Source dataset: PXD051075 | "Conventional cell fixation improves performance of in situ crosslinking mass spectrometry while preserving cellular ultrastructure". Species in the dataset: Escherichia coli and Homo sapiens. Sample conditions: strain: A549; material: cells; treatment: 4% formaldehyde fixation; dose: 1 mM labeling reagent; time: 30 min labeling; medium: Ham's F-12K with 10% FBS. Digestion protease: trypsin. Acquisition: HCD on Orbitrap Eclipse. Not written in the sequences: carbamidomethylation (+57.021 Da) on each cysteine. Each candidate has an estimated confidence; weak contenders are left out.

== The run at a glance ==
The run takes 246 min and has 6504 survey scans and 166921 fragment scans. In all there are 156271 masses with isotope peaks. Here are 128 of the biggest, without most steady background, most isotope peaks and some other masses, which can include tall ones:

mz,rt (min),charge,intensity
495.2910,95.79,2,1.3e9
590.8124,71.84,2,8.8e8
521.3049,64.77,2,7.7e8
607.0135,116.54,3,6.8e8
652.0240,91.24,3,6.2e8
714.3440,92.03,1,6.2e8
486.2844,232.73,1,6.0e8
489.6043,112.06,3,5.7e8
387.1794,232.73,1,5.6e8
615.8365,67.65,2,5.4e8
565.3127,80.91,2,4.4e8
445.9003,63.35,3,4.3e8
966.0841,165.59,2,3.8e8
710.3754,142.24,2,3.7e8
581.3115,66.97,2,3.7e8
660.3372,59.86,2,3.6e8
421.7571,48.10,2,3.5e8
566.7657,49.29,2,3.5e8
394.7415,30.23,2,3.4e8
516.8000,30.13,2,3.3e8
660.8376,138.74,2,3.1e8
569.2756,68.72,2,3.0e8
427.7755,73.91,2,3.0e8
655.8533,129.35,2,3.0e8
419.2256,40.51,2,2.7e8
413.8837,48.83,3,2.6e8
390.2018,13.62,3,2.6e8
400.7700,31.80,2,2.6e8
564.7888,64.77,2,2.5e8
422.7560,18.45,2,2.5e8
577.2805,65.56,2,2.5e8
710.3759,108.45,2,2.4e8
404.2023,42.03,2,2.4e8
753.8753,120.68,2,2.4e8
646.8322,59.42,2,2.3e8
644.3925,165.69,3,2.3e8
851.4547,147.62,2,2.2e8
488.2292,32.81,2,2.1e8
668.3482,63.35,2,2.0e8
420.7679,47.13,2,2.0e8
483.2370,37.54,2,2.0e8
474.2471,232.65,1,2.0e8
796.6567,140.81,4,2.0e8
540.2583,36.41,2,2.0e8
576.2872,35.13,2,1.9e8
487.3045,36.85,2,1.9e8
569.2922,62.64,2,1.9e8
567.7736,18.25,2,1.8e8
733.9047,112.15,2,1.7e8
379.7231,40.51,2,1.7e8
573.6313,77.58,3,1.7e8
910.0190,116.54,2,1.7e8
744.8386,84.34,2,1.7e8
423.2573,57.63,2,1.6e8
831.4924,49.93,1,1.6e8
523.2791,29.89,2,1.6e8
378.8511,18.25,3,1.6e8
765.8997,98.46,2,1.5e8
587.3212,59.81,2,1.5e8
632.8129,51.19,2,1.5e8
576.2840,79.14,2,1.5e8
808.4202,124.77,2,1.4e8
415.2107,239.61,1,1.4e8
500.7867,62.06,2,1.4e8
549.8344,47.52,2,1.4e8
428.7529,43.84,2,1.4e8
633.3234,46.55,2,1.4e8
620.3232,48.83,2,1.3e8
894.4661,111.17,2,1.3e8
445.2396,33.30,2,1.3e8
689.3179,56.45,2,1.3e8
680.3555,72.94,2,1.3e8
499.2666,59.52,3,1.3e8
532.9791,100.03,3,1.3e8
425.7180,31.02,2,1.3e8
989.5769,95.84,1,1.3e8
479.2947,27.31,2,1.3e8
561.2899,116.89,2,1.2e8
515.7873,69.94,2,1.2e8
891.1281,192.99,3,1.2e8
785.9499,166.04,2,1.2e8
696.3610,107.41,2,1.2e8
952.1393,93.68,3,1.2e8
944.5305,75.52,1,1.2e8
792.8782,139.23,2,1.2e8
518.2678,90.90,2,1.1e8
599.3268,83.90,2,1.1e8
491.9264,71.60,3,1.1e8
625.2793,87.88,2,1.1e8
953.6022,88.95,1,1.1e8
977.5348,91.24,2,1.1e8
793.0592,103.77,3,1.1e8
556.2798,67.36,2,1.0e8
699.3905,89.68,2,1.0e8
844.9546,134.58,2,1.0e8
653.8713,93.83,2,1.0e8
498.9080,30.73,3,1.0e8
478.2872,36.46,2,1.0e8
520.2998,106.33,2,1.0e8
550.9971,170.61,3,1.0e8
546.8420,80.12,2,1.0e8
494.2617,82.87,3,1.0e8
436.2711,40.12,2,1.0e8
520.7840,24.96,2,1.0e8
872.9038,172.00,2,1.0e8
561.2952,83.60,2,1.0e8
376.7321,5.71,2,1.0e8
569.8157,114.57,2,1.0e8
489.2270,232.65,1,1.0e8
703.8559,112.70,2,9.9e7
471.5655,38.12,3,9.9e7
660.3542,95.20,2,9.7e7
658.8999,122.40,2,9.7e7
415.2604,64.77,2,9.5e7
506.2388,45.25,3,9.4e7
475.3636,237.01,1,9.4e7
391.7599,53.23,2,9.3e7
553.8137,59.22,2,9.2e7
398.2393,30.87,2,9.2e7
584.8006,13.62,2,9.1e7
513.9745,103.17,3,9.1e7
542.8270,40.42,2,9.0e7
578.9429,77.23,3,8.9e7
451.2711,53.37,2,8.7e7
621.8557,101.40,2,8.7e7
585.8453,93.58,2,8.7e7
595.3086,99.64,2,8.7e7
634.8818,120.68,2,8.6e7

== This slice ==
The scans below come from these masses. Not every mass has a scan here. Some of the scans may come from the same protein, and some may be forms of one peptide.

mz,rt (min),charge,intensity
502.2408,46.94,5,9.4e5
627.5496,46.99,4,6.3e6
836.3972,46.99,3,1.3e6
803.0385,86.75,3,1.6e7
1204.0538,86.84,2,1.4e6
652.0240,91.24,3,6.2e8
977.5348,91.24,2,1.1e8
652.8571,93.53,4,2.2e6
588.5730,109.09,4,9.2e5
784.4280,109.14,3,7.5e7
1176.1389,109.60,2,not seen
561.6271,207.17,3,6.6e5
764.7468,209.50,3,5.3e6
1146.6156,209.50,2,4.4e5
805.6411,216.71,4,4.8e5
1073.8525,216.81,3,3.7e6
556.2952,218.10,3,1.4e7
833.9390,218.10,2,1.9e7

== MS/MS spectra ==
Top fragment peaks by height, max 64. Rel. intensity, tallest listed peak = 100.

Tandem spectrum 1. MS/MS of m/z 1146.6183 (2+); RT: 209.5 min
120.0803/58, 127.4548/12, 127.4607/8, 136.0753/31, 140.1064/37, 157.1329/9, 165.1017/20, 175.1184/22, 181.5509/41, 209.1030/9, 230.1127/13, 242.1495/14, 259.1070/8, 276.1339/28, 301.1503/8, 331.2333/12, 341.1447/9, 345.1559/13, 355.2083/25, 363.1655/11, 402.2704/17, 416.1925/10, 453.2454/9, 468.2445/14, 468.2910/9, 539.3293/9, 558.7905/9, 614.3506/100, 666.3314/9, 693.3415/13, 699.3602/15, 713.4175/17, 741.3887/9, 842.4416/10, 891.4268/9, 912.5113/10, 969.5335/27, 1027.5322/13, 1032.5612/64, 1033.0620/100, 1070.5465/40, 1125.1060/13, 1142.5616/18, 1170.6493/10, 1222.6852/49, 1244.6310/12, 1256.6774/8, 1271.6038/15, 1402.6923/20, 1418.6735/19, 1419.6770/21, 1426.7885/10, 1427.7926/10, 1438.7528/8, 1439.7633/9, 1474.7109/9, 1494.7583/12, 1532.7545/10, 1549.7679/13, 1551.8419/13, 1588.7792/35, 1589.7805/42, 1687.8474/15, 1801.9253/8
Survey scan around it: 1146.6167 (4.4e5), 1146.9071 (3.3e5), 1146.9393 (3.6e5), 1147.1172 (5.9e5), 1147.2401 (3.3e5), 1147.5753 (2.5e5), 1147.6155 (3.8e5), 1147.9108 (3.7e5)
Possible sequences:
1. LDLAGRDLTDYLMK(prop)ILTER, probability 40%
2. none of these, probability 60%
Source protein: Actin, cytoplasmic 2 (ACTG1, P63261) (or a close relative), if the peptide is right
Identified fragments: 175.12 y1 | 1222.69 y9 | 1438.75 y11 | 1551.84 y12 | 1032.56 y17++ | 741.39 b7 | 1070.55 b10 | 614.35 y5-NH3 | 242.15 int. LAG | 136.08 Imm-Y | 1033.06 y17++ iso1 | 1439.76 y11 iso1

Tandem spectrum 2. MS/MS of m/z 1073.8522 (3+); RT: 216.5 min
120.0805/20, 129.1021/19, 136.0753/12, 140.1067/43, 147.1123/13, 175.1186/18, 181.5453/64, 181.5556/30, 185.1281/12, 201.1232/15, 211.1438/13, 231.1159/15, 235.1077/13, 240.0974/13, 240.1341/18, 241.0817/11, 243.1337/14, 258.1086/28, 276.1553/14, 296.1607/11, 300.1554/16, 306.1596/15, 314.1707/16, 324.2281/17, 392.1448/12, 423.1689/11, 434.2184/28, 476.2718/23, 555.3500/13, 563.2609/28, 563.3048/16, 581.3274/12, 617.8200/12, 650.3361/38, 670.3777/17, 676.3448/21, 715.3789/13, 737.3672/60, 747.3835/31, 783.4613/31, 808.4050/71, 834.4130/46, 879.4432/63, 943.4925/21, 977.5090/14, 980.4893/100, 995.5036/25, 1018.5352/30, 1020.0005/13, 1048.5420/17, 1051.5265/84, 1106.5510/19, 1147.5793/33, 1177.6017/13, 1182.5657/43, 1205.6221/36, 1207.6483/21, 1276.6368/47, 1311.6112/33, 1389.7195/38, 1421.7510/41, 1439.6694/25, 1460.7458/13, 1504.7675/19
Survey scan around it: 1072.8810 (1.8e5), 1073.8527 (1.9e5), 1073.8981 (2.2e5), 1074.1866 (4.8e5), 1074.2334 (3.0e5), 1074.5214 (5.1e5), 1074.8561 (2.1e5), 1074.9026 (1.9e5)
Possible sequences:
1. DIKEK(prop)LCYVALDFEQEMATAASSSSLEK, probability 60%
2. DIK(prop)EKLCYVALDFEQEMATAASSSSLEK, probability 30%
Too few site-determining ions to place the modification firmly.
Source protein: Actin, cytoplasmic 2 (ACTG1, P63261) (or a close relative)
Identified fragments, assuming the first: 147.11 y1 | 276.16 y2 | 476.27 y4 | 563.30 y5 | 650.34 y6 | 737.37 y7 | 808.41 y8 | 879.44 y9 | 980.49 y10 | 1051.53 y11 | 1182.57 y12 | 1311.61 y13 | 1439.67 y14 | 670.38 b5 | 783.46 b6 | 943.49 b7 | 1106.55 b8 | 1205.62 b9 | 1504.77 b12 | 129.10 y1-H2O | 201.12 a2 | 185.13 int. AL | 240.10 int. EQ-H2O | 243.13 int. LE | 258.11 int. EQ | 296.16 int. EK(prop)-H2O | 300.16 int. ALD | 314.17 int. EK(prop) | 392.14 int. DFE | 423.17 int. CYV | 555.35 int. IKEK(prop) | 120.08 Imm-F | 136.08 Imm-Y

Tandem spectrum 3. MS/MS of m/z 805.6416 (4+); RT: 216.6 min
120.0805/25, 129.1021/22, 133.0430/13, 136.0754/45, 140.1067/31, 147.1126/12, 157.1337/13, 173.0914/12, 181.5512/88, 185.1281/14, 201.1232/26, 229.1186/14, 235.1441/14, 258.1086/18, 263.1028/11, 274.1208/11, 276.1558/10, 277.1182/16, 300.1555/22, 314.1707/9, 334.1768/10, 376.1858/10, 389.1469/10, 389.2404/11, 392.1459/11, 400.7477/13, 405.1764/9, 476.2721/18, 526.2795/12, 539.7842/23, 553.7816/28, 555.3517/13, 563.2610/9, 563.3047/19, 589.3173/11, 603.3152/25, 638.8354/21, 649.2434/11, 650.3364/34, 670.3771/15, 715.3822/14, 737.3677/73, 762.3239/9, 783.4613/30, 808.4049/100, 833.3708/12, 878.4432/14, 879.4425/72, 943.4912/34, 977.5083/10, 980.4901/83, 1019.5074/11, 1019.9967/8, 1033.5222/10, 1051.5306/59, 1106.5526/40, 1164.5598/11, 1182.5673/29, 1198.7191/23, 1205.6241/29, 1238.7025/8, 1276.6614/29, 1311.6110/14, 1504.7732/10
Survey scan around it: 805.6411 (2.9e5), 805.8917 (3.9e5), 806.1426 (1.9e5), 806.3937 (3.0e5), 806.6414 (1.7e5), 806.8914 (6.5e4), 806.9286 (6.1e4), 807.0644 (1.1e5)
Possible sequences:
1. DIKEK(prop)LCYVALDFEQEMATAASSSSLEK, probability 55%
2. DIK(prop)EKLCYVALDFEQEMATAASSSSLEK, probability 35%
Too few site-determining ions to place the modification firmly.
Source protein: Actin, cytoplasmic 2 (ACTG1, P63261) (or a close relative)
Identified fragments, assuming the first: 147.11 y1 | 276.16 y2 | 389.24 y3 | 476.27 y4 | 563.30 y5 | 650.34 y6 | 737.37 y7 | 808.40 y8 | 879.44 y9 | 980.49 y10 | 1051.53 y11 | 1182.57 y12 | 1311.61 y13 | 229.12 b2 | 670.38 b5 | 783.46 b6 | 943.49 b7 | 1106.55 b8 | 553.78 b8++ | 1205.62 b9 | 603.32 b9++ | 1276.66 b10 | 638.84 b10++ | 1504.77 b12 | 129.10 y1-H2O | 1033.52 y11-H2O | 1164.56 y12-H2O | 201.12 a2 | 157.13 int. AL-CO | 173.09 int. AT | 185.13 int. AL | 258.11 int. EQ | 263.10 int. DF | 274.12 int. LC | 277.12 int. FE | 300.16 int. ALD | 314.17 int. EK(prop) | 334.18 int. YVA | 376.19 int. LDF | 389.15 int. QEM | 392.15 int. DFE | 405.18 int. FEQ | 555.35 int. IKEK(prop) | 120.08 Imm-F | 133.04 Imm-C(cam) | 136.08 Imm-Y

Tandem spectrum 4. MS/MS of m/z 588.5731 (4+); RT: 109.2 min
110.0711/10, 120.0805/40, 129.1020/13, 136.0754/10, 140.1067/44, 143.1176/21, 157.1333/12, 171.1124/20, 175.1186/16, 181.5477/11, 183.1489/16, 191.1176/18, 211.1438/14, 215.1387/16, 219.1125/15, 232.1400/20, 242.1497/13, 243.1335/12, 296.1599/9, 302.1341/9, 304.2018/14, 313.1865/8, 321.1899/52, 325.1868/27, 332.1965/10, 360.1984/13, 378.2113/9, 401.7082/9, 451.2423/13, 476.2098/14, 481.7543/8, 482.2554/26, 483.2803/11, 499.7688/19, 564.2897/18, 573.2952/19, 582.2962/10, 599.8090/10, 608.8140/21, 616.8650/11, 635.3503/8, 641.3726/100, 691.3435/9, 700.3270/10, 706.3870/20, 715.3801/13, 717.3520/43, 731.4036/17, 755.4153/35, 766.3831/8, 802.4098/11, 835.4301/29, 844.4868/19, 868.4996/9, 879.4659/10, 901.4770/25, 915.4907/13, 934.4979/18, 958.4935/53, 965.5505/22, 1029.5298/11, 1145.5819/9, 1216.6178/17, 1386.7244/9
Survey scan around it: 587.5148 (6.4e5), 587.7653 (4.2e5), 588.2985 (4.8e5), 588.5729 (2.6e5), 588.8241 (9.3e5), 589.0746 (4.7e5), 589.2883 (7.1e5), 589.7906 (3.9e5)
Possible sequences:
1. VAPEEHPVLLTEAPLNPK(prop)ANR, probability 40%
2. none of these, probability 60%
Source protein: Actin, cytoplasmic 2 (ACTG1, P63261) (or a close relative), if the peptide is right
Identified fragments: 175.12 y1 | 360.20 y3 | 641.37 y5 | 321.19 y5++ | 755.42 y6 | 378.21 y6++ | 868.50 y7 | 965.55 y8 | 483.28 y8++ | 171.11 b2 | 1386.72 b13 | 143.12 a2 | 302.13 int. TEA | 325.19 int. PLN | 110.07 Imm-H

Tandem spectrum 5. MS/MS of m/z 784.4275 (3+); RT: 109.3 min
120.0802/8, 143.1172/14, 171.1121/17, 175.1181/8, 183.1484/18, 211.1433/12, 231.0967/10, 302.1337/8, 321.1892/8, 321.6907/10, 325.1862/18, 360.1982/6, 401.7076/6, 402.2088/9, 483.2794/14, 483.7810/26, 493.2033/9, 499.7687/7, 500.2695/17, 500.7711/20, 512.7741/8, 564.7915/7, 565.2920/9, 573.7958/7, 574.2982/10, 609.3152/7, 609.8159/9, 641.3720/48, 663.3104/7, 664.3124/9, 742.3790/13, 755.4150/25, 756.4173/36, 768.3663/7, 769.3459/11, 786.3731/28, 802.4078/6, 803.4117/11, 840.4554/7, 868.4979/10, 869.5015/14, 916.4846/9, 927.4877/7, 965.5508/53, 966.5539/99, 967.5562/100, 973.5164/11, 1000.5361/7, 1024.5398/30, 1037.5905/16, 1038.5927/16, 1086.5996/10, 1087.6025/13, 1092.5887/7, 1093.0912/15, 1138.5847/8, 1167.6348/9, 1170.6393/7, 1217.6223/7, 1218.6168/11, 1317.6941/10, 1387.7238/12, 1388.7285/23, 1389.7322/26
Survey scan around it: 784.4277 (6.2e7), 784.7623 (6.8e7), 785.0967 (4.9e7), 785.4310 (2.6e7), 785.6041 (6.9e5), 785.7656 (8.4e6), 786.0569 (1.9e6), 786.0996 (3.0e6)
Possible sequences:
1. VAPEEHPVLLTEAPLNPK(prop)ANR, probability 40%
2. none of these, probability 60%
Source protein: Actin, cytoplasmic 2 (ACTG1, P63261) (or a close relative), if the peptide is right
Identified fragments: 175.12 y1 | 360.20 y3 | 641.37 y5 | 321.19 y5++ | 755.42 y6 | 868.50 y7 | 965.55 y8 | 483.28 y8++ | 171.11 b2 | 663.31 b6 | 143.12 a2 | 302.13 int. TEA | 325.19 int. PLN | 493.20 int. PEEH

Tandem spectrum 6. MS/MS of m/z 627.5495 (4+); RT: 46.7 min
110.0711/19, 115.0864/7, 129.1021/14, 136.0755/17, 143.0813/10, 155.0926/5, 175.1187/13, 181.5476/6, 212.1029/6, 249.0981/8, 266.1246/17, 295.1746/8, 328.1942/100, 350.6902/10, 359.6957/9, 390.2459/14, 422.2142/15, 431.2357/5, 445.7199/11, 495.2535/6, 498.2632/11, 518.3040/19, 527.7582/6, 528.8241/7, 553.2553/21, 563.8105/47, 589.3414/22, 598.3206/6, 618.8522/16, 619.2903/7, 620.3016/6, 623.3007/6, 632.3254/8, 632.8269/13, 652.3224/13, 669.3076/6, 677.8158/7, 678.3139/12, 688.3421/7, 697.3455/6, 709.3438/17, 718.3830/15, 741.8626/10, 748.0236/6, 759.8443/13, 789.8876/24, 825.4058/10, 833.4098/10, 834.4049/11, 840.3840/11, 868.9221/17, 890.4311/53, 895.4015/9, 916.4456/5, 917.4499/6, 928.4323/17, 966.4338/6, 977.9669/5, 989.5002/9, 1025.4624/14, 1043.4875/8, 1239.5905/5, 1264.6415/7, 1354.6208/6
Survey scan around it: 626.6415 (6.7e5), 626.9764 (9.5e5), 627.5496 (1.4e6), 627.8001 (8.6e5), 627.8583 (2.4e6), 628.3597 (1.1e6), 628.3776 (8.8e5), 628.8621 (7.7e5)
Possible sequences:
1. HQGVMVGMGQKDSYVGDEAQSKR, probability 99%
Source protein: Actin, cytoplasmic 2 (ACTG1, P63261) (or a close relative)
Identified fragments: 175.12 y1 | 390.25 y3 | 518.30 y4 | 589.34 y5 | 295.17 y5++ | 718.38 y6 | 359.70 y6++ | 833.41 y7 | 890.43 y8 | 445.72 y8++ | 989.50 y9 | 495.25 y9++ | 1239.59 y11 | 620.30 y11++ | 1354.62 y12 | 677.82 y12++ | 741.86 y13++ | 834.40 y15++ | 928.43 y17++ | 619.29 y17+++ | 977.97 y18++ | 1043.49 y19++ | 748.02 y21+++ | 266.12 b2 | 422.21 b4 | 553.26 b5 | 652.32 b6 | 709.34 b7 | 840.38 b8 | 1025.46 b10 | 678.31 b13++ | 759.84 b14++ | 895.40 b17++ | 350.69 y6-H2O++ | 249.10 b2-NH3 | 669.31 b13-H2O++ | 110.07 Imm-H | 136.08 Imm-Y

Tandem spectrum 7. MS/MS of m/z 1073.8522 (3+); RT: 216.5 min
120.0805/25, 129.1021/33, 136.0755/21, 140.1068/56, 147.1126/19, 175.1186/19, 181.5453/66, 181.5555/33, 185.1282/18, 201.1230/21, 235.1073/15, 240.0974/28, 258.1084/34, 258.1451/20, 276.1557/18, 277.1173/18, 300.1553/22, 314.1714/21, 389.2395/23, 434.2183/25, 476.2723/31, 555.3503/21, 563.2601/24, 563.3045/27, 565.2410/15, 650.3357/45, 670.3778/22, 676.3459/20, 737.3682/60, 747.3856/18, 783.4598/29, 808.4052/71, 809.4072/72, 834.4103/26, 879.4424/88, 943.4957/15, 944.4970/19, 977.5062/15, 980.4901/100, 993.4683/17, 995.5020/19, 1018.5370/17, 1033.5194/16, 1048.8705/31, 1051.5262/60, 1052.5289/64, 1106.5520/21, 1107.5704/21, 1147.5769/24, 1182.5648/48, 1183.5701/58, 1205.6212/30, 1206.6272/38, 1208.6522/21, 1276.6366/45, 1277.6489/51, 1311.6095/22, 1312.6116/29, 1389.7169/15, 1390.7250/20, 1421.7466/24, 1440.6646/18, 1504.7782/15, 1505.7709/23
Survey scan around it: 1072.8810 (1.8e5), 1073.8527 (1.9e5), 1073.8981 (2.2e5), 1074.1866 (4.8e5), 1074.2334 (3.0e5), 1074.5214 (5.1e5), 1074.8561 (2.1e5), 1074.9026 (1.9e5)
Possible sequences:
1. DIKEK(prop)LCYVALDFEQEMATAASSSSLEK, probability 55%
2. DIK(prop)EKLCYVALDFEQEMATAASSSSLEK, probability 35%
Too few site-determining ions to place the modification firmly.
Source protein: Actin, cytoplasmic 2 (ACTG1, P63261) (or a close relative)
Identified fragments, assuming the first: 147.11 y1 | 276.16 y2 | 389.24 y3 | 476.27 y4 | 563.30 y5 | 650.34 y6 | 737.37 y7 | 808.41 y8 | 879.44 y9 | 980.49 y10 | 1051.53 y11 | 1182.56 y12 | 1311.61 y13 | 670.38 b5 | 783.46 b6 | 943.50 b7 | 1106.55 b8 | 1205.62 b9 | 1504.78 b12 | 129.10 y1-H2O | 258.15 y2-H2O | 1033.52 y11-H2O | 201.12 a2 | 185.13 int. AL | 240.10 int. EQ-H2O | 258.11 int. EQ | 277.12 int. FE | 300.16 int. ALD | 314.17 int. EK(prop) | 555.35 int. IKEK(prop) | 120.08 Imm-F | 136.08 Imm-Y | 809.41 y8 iso1 | 1052.53 y11 iso1 | 1183.57 y12 iso1 | 1206.63 b9 iso1 | 1312.61 y13 iso1 | 1505.77 b12 iso1

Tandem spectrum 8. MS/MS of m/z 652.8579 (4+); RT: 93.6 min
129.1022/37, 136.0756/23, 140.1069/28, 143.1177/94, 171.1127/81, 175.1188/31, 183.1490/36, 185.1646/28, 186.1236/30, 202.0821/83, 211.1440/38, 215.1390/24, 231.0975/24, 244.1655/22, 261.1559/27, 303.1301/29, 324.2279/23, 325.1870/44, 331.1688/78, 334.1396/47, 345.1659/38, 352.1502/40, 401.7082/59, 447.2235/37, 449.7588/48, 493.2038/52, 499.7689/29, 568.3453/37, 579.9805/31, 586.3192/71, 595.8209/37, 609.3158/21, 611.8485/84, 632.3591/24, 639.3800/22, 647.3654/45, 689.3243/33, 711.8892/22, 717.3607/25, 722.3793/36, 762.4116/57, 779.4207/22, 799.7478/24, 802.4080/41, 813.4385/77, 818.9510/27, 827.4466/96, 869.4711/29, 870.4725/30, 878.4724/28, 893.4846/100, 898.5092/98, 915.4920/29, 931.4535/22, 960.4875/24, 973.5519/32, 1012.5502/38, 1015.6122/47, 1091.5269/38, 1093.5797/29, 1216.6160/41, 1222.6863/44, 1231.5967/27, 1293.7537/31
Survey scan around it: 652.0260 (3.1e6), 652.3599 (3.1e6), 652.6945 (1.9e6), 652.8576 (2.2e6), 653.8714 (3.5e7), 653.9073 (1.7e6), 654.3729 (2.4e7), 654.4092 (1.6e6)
Possible sequences:
1. VAPEEHPVLLTEAPLNPK(prop)ANREK, probability 35%
2. none of these, probability 65%
Source protein: Actin, cytoplasmic 2 (ACTG1, P63261) (or a close relative), if the peptide is right
Identified fragments: 898.51 y7 | 449.76 y7++ | 1012.55 y8 | 1222.69 y10 | 611.85 y10++ | 647.37 y11++ | 711.89 y12++ | 762.41 y13++ | 818.95 y14++ | 973.55 y17++ | 813.44 y21+++ | 171.11 b2 | 129.10 y1-H2O | 143.12 a2 | 325.19 int. PLN | 493.20 int. PEEH | 689.32 int. PEEHPV

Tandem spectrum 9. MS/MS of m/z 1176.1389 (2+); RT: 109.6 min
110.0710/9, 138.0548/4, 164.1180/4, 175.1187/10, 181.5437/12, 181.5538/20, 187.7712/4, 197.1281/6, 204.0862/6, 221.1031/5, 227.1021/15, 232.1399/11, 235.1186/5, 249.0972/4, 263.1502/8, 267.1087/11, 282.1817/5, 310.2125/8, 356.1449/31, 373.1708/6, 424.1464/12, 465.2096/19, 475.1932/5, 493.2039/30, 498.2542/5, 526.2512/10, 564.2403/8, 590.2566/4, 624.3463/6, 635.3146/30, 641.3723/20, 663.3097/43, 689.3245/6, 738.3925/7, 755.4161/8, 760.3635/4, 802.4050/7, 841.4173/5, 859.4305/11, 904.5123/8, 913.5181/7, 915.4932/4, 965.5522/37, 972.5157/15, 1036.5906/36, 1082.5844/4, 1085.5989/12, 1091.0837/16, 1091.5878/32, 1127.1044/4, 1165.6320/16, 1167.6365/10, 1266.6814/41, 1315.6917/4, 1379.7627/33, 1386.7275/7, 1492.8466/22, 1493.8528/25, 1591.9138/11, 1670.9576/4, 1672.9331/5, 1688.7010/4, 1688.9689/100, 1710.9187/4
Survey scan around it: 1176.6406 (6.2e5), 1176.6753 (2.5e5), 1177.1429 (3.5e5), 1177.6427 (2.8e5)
Possible sequences:
1. VAPEEHPVLLTEAPLNPK(prop)ANR, probability 90%
Source protein: Actin, cytoplasmic 2 (ACTG1, P63261) (or a close relative)
Identified fragments: 175.12 y1 | 641.37 y5 | 755.42 y6 | 965.55 y8 | 1036.59 y9 | 1165.63 y10 | 1266.68 y11 | 1379.76 y12 | 1492.85 y13 | 1591.91 y14 | 1688.97 y15 | 913.52 y16++ | 1091.08 y19++ | 526.25 b5 | 663.31 b6 | 760.36 b7 | 859.43 b8 | 972.52 b9 | 1085.60 b10 | 1315.69 b12 | 1386.73 b13 | 1710.92 b16 | 624.35 y5-NH3 | 738.39 y6-NH3 | 1670.96 y15-H2O | 904.51 y16-H2O++ | 841.42 b8-H2O | 498.25 a5 | 635.31 a6 | 1167.64 precursor-NH3++ | 197.13 int. PV | 227.10 int. PE | 235.12 int. HP | 249.10 int. EH-H2O | 267.11 int. EH | 282.18 int. PK(prop) | 310.21 int. PVL | 356.14 int. PEE | 493.20 int. PEEH | 590.26 int. PEEHP | 689.32 int. PEEHPV | 110.07 Imm-H | 1091.59 y19++ iso1 | 1493.85 y13 iso1

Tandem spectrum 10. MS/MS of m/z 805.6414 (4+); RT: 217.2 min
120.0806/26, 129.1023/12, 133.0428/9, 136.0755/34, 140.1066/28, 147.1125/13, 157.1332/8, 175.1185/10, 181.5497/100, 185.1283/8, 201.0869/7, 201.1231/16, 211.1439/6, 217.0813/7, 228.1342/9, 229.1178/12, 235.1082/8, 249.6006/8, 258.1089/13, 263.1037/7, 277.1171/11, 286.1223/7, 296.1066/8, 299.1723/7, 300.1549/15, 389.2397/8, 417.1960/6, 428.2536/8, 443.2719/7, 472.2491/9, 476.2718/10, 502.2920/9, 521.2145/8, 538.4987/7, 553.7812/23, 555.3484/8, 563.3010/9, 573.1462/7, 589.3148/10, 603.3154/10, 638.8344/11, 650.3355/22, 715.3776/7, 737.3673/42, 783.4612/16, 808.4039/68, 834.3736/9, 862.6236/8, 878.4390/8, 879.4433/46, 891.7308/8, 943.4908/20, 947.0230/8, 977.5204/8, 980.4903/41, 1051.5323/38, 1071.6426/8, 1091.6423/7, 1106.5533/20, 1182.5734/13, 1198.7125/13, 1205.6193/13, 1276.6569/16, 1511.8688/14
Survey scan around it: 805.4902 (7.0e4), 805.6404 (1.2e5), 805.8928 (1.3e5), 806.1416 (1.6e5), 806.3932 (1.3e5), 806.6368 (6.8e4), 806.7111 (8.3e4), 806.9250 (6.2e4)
Possible sequences:
1. DIK(prop)EKLCYVALDFEQEMATAASSSSLEK, probability 50%
2. DIKEK(prop)LCYVALDFEQEMATAASSSSLEK, probability 40%
Too few site-determining ions to place the modification firmly.
Source protein: Actin, cytoplasmic 2 (ACTG1, P63261) (or a close relative)
Identified fragments, assuming the first: 147.11 y1 | 389.24 y3 | 476.27 y4 | 563.30 y5 | 650.34 y6 | 737.37 y7 | 808.40 y8 | 879.44 y9 | 980.49 y10 | 1051.53 y11 | 1182.57 y12 | 229.12 b2 | 783.46 b6 | 943.49 b7 | 472.25 b7++ | 1106.55 b8 | 553.78 b8++ | 1205.62 b9 | 603.32 b9++ | 1276.66 b10 | 638.83 b10++ | 129.10 y1-H2O | 201.12 a2 | 157.13 int. AL-CO | 185.13 int. AL | 235.11 int. DF-CO | 258.11 int. EQ | 263.10 int. DF | 277.12 int. FE | 300.15 int. ALD | 417.20 int. SSLE | 555.35 int. IK(prop)EK | 120.08 Imm-F | 133.04 Imm-C(cam) | 136.08 Imm-Y

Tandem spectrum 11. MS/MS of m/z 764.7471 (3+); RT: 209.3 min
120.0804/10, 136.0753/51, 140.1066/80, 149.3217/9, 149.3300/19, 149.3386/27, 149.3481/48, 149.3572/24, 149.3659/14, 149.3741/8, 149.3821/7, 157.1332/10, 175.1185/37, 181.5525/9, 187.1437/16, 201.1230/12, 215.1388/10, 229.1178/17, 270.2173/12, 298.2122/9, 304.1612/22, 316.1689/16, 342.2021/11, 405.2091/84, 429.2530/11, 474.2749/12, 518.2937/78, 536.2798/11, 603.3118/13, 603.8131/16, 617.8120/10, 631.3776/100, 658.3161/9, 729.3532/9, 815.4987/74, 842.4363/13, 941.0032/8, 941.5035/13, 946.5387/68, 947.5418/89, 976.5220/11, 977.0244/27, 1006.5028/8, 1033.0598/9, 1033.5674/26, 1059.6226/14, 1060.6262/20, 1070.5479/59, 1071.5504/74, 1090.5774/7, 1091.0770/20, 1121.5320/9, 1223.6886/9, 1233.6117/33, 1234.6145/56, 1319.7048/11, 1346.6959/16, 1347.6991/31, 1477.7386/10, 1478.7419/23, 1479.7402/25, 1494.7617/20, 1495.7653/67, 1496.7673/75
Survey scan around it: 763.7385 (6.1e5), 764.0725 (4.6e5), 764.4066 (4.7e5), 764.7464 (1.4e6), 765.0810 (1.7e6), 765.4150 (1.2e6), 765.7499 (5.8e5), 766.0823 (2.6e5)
Possible sequences:
1. LDLAGRDLTDYLMK(prop)ILTER, probability 90%
Source protein: Actin, cytoplasmic 2 (ACTG1, P63261) (or a close relative)
Identified fragments: 175.12 y1 | 304.16 y2 | 405.21 y3 | 518.29 y4 | 631.38 y5 | 815.50 y6 | 946.54 y7 | 1059.62 y8 | 229.12 b2 | 342.20 b3 | 1070.55 b10 | 1233.61 b11 | 1346.70 b12 | 1477.74 b13 | 1319.70 y10-H2O | 201.12 a2 | 429.25 int. LMK(prop) | 136.08 Imm-Y | 1071.55 b10 iso1

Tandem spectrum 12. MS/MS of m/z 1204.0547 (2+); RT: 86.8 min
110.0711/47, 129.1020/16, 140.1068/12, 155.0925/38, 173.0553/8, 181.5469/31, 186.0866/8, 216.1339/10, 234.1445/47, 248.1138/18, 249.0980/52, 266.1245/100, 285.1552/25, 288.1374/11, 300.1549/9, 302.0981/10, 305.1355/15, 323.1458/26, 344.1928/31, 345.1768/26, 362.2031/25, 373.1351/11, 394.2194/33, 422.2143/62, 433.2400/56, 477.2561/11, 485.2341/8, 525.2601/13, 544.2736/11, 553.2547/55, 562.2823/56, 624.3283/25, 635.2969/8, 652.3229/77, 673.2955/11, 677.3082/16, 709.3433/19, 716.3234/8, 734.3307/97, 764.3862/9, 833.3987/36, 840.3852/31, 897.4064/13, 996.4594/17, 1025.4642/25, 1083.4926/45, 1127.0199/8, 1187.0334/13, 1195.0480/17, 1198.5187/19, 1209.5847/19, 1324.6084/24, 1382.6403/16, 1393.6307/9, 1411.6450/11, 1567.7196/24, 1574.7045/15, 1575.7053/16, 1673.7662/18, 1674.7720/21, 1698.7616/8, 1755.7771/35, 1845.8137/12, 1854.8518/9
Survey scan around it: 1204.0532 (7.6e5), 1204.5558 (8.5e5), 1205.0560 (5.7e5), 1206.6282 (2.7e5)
Relative to scan 6, the neutral mass is about 100.07 Da lighter. The peaks in common include scan 6's b2, b4, b5, b6, b7, b8 and b10.
Possible sequences:
1. HQGVMVGMGQK(prop)DSYVGDEAQSK, probability 90%
Source protein: Actin, cytoplasmic 2 (ACTG1, P63261) (or a close relative)
Identified fragments: 234.14 y2 | 362.20 y3 | 433.24 y4 | 562.28 y5 | 677.31 y6 | 734.33 y7 | 833.40 y8 | 996.46 y9 | 1083.49 y10 | 1198.52 y11 | 1382.64 y12 | 1567.72 y14 | 1698.76 y15 | 1755.78 y16 | 1854.85 y17 | 266.12 b2 | 323.15 b3 | 422.21 b4 | 553.25 b5 | 652.32 b6 | 709.34 b7 | 840.39 b8 | 897.41 b9 | 1025.46 b10 | 1209.58 b11 | 1324.61 b12 | 1411.65 b13 | 1574.70 b14 | 1673.77 b15 | 1845.81 b17 | 129.10 y1-H2O | 216.13 y2-H2O | 344.19 y3-H2O | 345.18 y3-NH3 | 544.27 y5-H2O | 716.32 y7-H2O | 1127.02 y21-NH3++ | 248.11 b2-H2O | 249.10 b2-NH3 | 305.14 b3-H2O | 635.30 b6-NH3 | 1393.63 b13-H2O | 394.22 a4 | 525.26 a5 | 624.33 a6 | 1195.05 precursor-H2O++ | 173.06 int. GD | 186.09 int. QG | 285.16 int. QGV | 288.14 int. GVM | 300.15 int. K(prop)D | 302.10 int. GDE | 373.14 int. GDEA | 485.23 int. GQK(prop)D | 110.07 Imm-H | 1575.71 b14 iso1 | 1674.77 b15 iso1

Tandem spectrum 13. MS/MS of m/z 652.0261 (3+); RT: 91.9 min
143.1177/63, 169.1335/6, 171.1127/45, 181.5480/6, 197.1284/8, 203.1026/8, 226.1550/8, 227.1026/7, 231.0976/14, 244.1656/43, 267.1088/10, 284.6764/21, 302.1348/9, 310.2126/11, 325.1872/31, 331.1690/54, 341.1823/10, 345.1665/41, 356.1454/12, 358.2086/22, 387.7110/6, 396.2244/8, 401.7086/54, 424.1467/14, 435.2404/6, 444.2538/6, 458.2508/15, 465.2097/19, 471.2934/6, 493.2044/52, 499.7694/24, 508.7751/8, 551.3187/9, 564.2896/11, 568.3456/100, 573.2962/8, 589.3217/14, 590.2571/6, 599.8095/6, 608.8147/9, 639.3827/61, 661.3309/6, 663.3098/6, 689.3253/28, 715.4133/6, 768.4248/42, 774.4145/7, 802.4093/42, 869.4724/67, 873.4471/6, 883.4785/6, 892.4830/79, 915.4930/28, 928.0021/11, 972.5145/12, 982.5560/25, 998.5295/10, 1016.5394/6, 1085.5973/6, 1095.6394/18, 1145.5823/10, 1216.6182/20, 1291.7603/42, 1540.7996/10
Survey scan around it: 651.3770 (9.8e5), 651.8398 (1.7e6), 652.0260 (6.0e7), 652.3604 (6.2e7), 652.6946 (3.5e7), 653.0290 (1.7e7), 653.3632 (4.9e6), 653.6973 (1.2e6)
Against scan 9, this peptide measures about 397.21 Da lighter. The peaks in common include that scan's b6, b9 and b10. Moved by the same mass: that scan's y5 to 244.17 (y2 here), y6 to 358.21 (y3 here), y8 to 568.35 (y5 here), y9 to 639.38 (y6 here), y10 to 768.42 (y7 here).
Possible sequences:
1. VAPEEHPVLLTEAPLNPK, probability 99%
Source protein: Actin, cytoplasmic 2 (ACTG1, P63261) (or a close relative)
Identified fragments: 244.17 y2 | 358.21 y3 | 471.29 y4 | 568.35 y5 | 284.68 y5++ | 639.38 y6 | 768.42 y7 | 869.47 y8 | 435.24 y8++ | 982.56 y9 | 1095.64 y10 | 1291.76 y12 | 892.48 y16++ | 928.00 y17++ | 171.11 b2 | 663.31 b6 | 972.51 b9 | 1085.60 b10 | 226.16 y2-H2O | 341.18 y3-NH3 | 551.32 y5-NH3 | 883.48 y16-H2O++ | 143.12 a2 | 169.13 int. PV-CO | 197.13 int. PV | 203.10 int. TE-CO | 227.10 int. PE | 231.10 int. TE | 267.11 int. EH | 302.13 int. TEA | 310.21 int. PVL | 325.19 int. PLN | 356.15 int. PEE | 396.22 int. APLN | 493.20 int. PEEH | 590.26 int. PEEHP | 689.33 int. PEEHPV

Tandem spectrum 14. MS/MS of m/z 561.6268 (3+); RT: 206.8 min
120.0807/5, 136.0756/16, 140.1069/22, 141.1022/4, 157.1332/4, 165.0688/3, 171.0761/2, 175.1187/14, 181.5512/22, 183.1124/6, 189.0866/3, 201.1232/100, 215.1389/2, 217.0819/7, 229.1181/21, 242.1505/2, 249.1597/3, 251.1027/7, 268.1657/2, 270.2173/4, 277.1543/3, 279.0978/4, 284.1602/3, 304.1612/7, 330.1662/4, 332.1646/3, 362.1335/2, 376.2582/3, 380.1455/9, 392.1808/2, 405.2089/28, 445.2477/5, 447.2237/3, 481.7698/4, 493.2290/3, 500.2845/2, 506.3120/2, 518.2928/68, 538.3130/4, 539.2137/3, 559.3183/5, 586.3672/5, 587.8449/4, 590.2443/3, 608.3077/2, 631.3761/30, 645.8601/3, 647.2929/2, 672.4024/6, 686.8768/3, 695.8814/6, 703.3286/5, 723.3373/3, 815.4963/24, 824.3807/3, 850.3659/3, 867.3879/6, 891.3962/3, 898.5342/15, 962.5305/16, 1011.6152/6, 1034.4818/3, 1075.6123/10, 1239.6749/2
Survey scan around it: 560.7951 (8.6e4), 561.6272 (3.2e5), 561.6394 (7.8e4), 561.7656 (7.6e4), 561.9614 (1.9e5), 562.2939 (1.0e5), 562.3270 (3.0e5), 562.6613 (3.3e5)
Compared with scan 11, this peptide measures about 609.36 Da lighter. Shared peaks include scan 11's y1, y2, y3, y4, y5 and y6.
Possible sequences:
1. DLTDYLM(ox)K(prop)ILTER, probability 90%
Source protein: Actin, cytoplasmic 2 (ACTG1, P63261) (or a close relative)
Identified fragments: 175.12 y1 | 304.16 y2 | 405.21 y3 | 518.29 y4 | 631.38 y5 | 815.50 y6 | 962.53 y7 | 481.77 y7++ | 1075.61 y8 | 538.31 y8++ | 229.12 b2 | 330.17 b3 | 500.28 y4-H2O | 898.53 y7-CH4SO | 1011.62 y8-CH4SO | 506.31 y8-CH4SO++ | 590.24 b5-H2O | 703.33 b6-H2O | 850.37 b7-H2O | 1034.48 b8-H2O | 201.12 a2 | 189.09 int. TD-CO | 215.14 int. LT | 217.08 int. TD | 249.16 int. YL-CO | 251.10 int. DY-CO | 277.15 int. YL | 279.10 int. DY | 332.16 int. M(ox)K(prop) | 362.13 int. TDY-H2O | 380.15 int. TDY | 392.18 int. DYL | 445.25 int. LM(ox)K(prop) | 493.23 int. LTDY | 539.21 int. DYLM(ox) | 608.31 int. YLM(ox)K(prop) | 136.08 Imm-Y

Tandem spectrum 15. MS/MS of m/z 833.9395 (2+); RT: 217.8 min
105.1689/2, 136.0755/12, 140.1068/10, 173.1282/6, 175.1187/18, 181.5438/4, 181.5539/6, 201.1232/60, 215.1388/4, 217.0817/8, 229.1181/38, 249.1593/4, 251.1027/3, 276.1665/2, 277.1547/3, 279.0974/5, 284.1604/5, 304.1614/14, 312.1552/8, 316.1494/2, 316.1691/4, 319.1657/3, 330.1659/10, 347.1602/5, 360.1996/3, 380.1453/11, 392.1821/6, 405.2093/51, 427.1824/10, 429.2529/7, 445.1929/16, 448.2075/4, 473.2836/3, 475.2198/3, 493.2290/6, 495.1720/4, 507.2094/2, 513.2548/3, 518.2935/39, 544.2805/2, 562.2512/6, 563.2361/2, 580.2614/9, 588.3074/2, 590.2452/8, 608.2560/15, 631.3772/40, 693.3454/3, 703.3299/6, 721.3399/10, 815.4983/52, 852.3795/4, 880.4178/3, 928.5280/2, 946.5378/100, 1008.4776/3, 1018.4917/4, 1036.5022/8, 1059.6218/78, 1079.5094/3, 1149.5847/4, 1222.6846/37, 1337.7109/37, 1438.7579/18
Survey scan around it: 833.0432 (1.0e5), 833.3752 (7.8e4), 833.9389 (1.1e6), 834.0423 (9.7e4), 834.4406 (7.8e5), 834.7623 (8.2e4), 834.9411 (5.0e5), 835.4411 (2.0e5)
Against scan 14, the neutral mass is about 15.99 Da lighter. Recurring here: that scan's b2, b3, y1, y2, y3, y4, y5 and y6. Shifted by that mass: that scan's y7 to 946.54, y8 to 1059.62.
Possible sequences:
1. DLTDYLMK(prop)ILTER, probability 90%
Source protein: Actin, cytoplasmic 2 (ACTG1, P63261) (or a close relative)
Identified fragments: 175.12 y1 | 304.16 y2 | 405.21 y3 | 518.29 y4 | 631.38 y5 | 815.50 y6 | 946.54 y7 | 1059.62 y8 | 1222.68 y9 | 1337.71 y10 | 1438.76 y11 | 229.12 b2 | 330.17 b3 | 445.19 b4 | 608.26 b5 | 721.34 b6 | 852.38 b7 | 1036.50 b8 | 1149.58 b9 | 928.53 y7-H2O | 312.16 b3-H2O | 427.18 b4-H2O | 590.25 b5-H2O | 703.33 b6-H2O | 1018.49 b8-H2O | 201.12 a2 | 580.26 a5 | 693.35 a6 | 215.14 int. LT | 217.08 int. TD | 249.16 int. YL-CO | 251.10 int. DY-CO | 277.15 int. YL | 279.10 int. DY | 316.17 int. MK(prop) | 380.15 int. TDY | 392.18 int. DYL | 429.25 int. LMK(prop) | 493.23 int. LTDY | 136.08 Imm-Y

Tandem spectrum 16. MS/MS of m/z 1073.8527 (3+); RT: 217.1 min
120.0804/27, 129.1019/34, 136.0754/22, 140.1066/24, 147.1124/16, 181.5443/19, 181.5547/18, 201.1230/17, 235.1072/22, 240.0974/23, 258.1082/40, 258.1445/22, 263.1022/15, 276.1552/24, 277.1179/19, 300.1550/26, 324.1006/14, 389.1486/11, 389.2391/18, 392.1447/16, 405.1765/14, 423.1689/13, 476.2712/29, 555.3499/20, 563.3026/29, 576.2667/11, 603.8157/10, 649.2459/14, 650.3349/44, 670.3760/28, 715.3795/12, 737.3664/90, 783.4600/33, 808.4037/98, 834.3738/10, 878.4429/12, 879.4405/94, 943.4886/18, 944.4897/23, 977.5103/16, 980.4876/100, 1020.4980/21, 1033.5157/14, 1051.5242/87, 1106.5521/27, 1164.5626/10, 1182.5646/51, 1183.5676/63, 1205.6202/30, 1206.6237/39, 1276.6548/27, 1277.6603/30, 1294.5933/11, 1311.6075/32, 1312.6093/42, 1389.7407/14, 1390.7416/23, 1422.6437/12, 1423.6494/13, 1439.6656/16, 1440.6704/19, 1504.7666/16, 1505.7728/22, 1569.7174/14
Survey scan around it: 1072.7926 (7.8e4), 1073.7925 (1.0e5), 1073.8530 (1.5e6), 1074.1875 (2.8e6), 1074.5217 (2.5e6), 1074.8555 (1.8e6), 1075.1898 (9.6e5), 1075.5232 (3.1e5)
Possible sequences:
1. DIKEK(prop)LCYVALDFEQEMATAASSSSLEK, probability 60%
2. DIK(prop)EKLCYVALDFEQEMATAASSSSLEK, probability 30%
Too few site-determining ions to place the modification firmly.
Source protein: Actin, cytoplasmic 2 (ACTG1, P63261) (or a close relative)
Identified fragments, assuming the first: 147.11 y1 | 276.16 y2 | 389.24 y3 | 476.27 y4 | 563.30 y5 | 650.33 y6 | 737.37 y7 | 808.40 y8 | 879.44 y9 | 980.49 y10 | 1051.52 y11 | 1182.56 y12 | 1311.61 y13 | 1439.67 y14 | 670.38 b5 | 783.46 b6 | 943.49 b7 | 1106.55 b8 | 1205.62 b9 | 1276.65 b10 | 1389.74 b11 | 1504.77 b12 | 129.10 y1-H2O | 258.14 y2-H2O | 1033.52 y11-H2O | 1164.56 y12-H2O | 1422.64 y14-NH3 | 1423.65 y25-NH3++ | 201.12 a2 | 235.11 int. DF-CO | 240.10 int. EQ-H2O | 258.11 int. EQ | 263.10 int. DF | 277.12 int. FE | 300.16 int. ALD | 324.10 int. CY | 389.15 int. QEM | 392.14 int. DFE | 405.18 int. FEQ | 423.17 int. CYV | 555.35 int. IKEK(prop) | 120.08 Imm-F | 136.08 Imm-Y | 1183.57 y12 iso1 | 1206.62 b9 iso1 | 1277.66 b10 iso1 | 1312.61 y13 iso1 | 1390.74 b11 iso1 | 1440.67 y14 iso1 | 1505.77 b12 iso1

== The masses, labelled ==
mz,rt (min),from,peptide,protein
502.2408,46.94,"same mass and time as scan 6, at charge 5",HQGVMVGMGQKDSYVGDEAQSKR,ACTG1 (or a close relative)
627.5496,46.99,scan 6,HQGVMVGMGQKDSYVGDEAQSKR,ACTG1 (or a close relative)
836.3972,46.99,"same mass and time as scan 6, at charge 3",HQGVMVGMGQKDSYVGDEAQSKR,ACTG1 (or a close relative)
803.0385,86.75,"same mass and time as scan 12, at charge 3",HQGVMVGMGQK(prop)DSYVGDEAQSK,ACTG1 (or a close relative)
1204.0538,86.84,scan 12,HQGVMVGMGQK(prop)DSYVGDEAQSK,ACTG1 (or a close relative)
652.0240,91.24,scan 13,VAPEEHPVLLTEAPLNPK,ACTG1 (or a close relative)
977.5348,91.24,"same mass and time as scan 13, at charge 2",VAPEEHPVLLTEAPLNPK,ACTG1 (or a close relative)
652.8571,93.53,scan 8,VAPEEHPVLLTEAPLNPK(prop)ANREK (only a guess),"ACTG1 (or a close relative), if the peptide is right"
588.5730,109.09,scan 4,VAPEEHPVLLTEAPLNPK(prop)ANR (only a guess),"ACTG1 (or a close relative), if the peptide is right"
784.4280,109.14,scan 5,VAPEEHPVLLTEAPLNPK(prop)ANR (only a guess),"ACTG1 (or a close relative), if the peptide is right"
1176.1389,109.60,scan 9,VAPEEHPVLLTEAPLNPK(prop)ANR,ACTG1 (or a close relative)
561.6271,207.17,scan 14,DLTDYLM(ox)K(prop)ILTER,ACTG1 (or a close relative)
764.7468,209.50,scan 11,LDLAGRDLTDYLMK(prop)ILTER,ACTG1 (or a close relative)
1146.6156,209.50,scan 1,LDLAGRDLTDYLMK(prop)ILTER (only a guess),"ACTG1 (or a close relative), if the peptide is right"
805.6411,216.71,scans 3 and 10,DIKEK(prop)LCYVALDFEQEMATAASSSSLEK (site uncertain),ACTG1 (or a close relative)
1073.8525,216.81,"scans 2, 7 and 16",DIKEK(prop)LCYVALDFEQEMATAASSSSLEK (site uncertain),ACTG1 (or a close relative)
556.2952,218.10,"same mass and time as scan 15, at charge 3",DLTDYLMK(prop)ILTER,ACTG1 (or a close relative)
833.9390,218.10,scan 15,DLTDYLMK(prop)ILTER,ACTG1 (or a close relative)

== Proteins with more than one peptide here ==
- Scans 2, 3, 6, 7, 9, 10, 11, 12, 13, 14, 15 and 16: 7 peptides of Actin, cytoplasmic 2 (ACTG1, P63261). These scans cover residues 40-62, 96-116, 178-196 and 211-238 of its 375 residues. Each could also come from a close relative. Scans 1, 4, 5 and 8 may belong here too.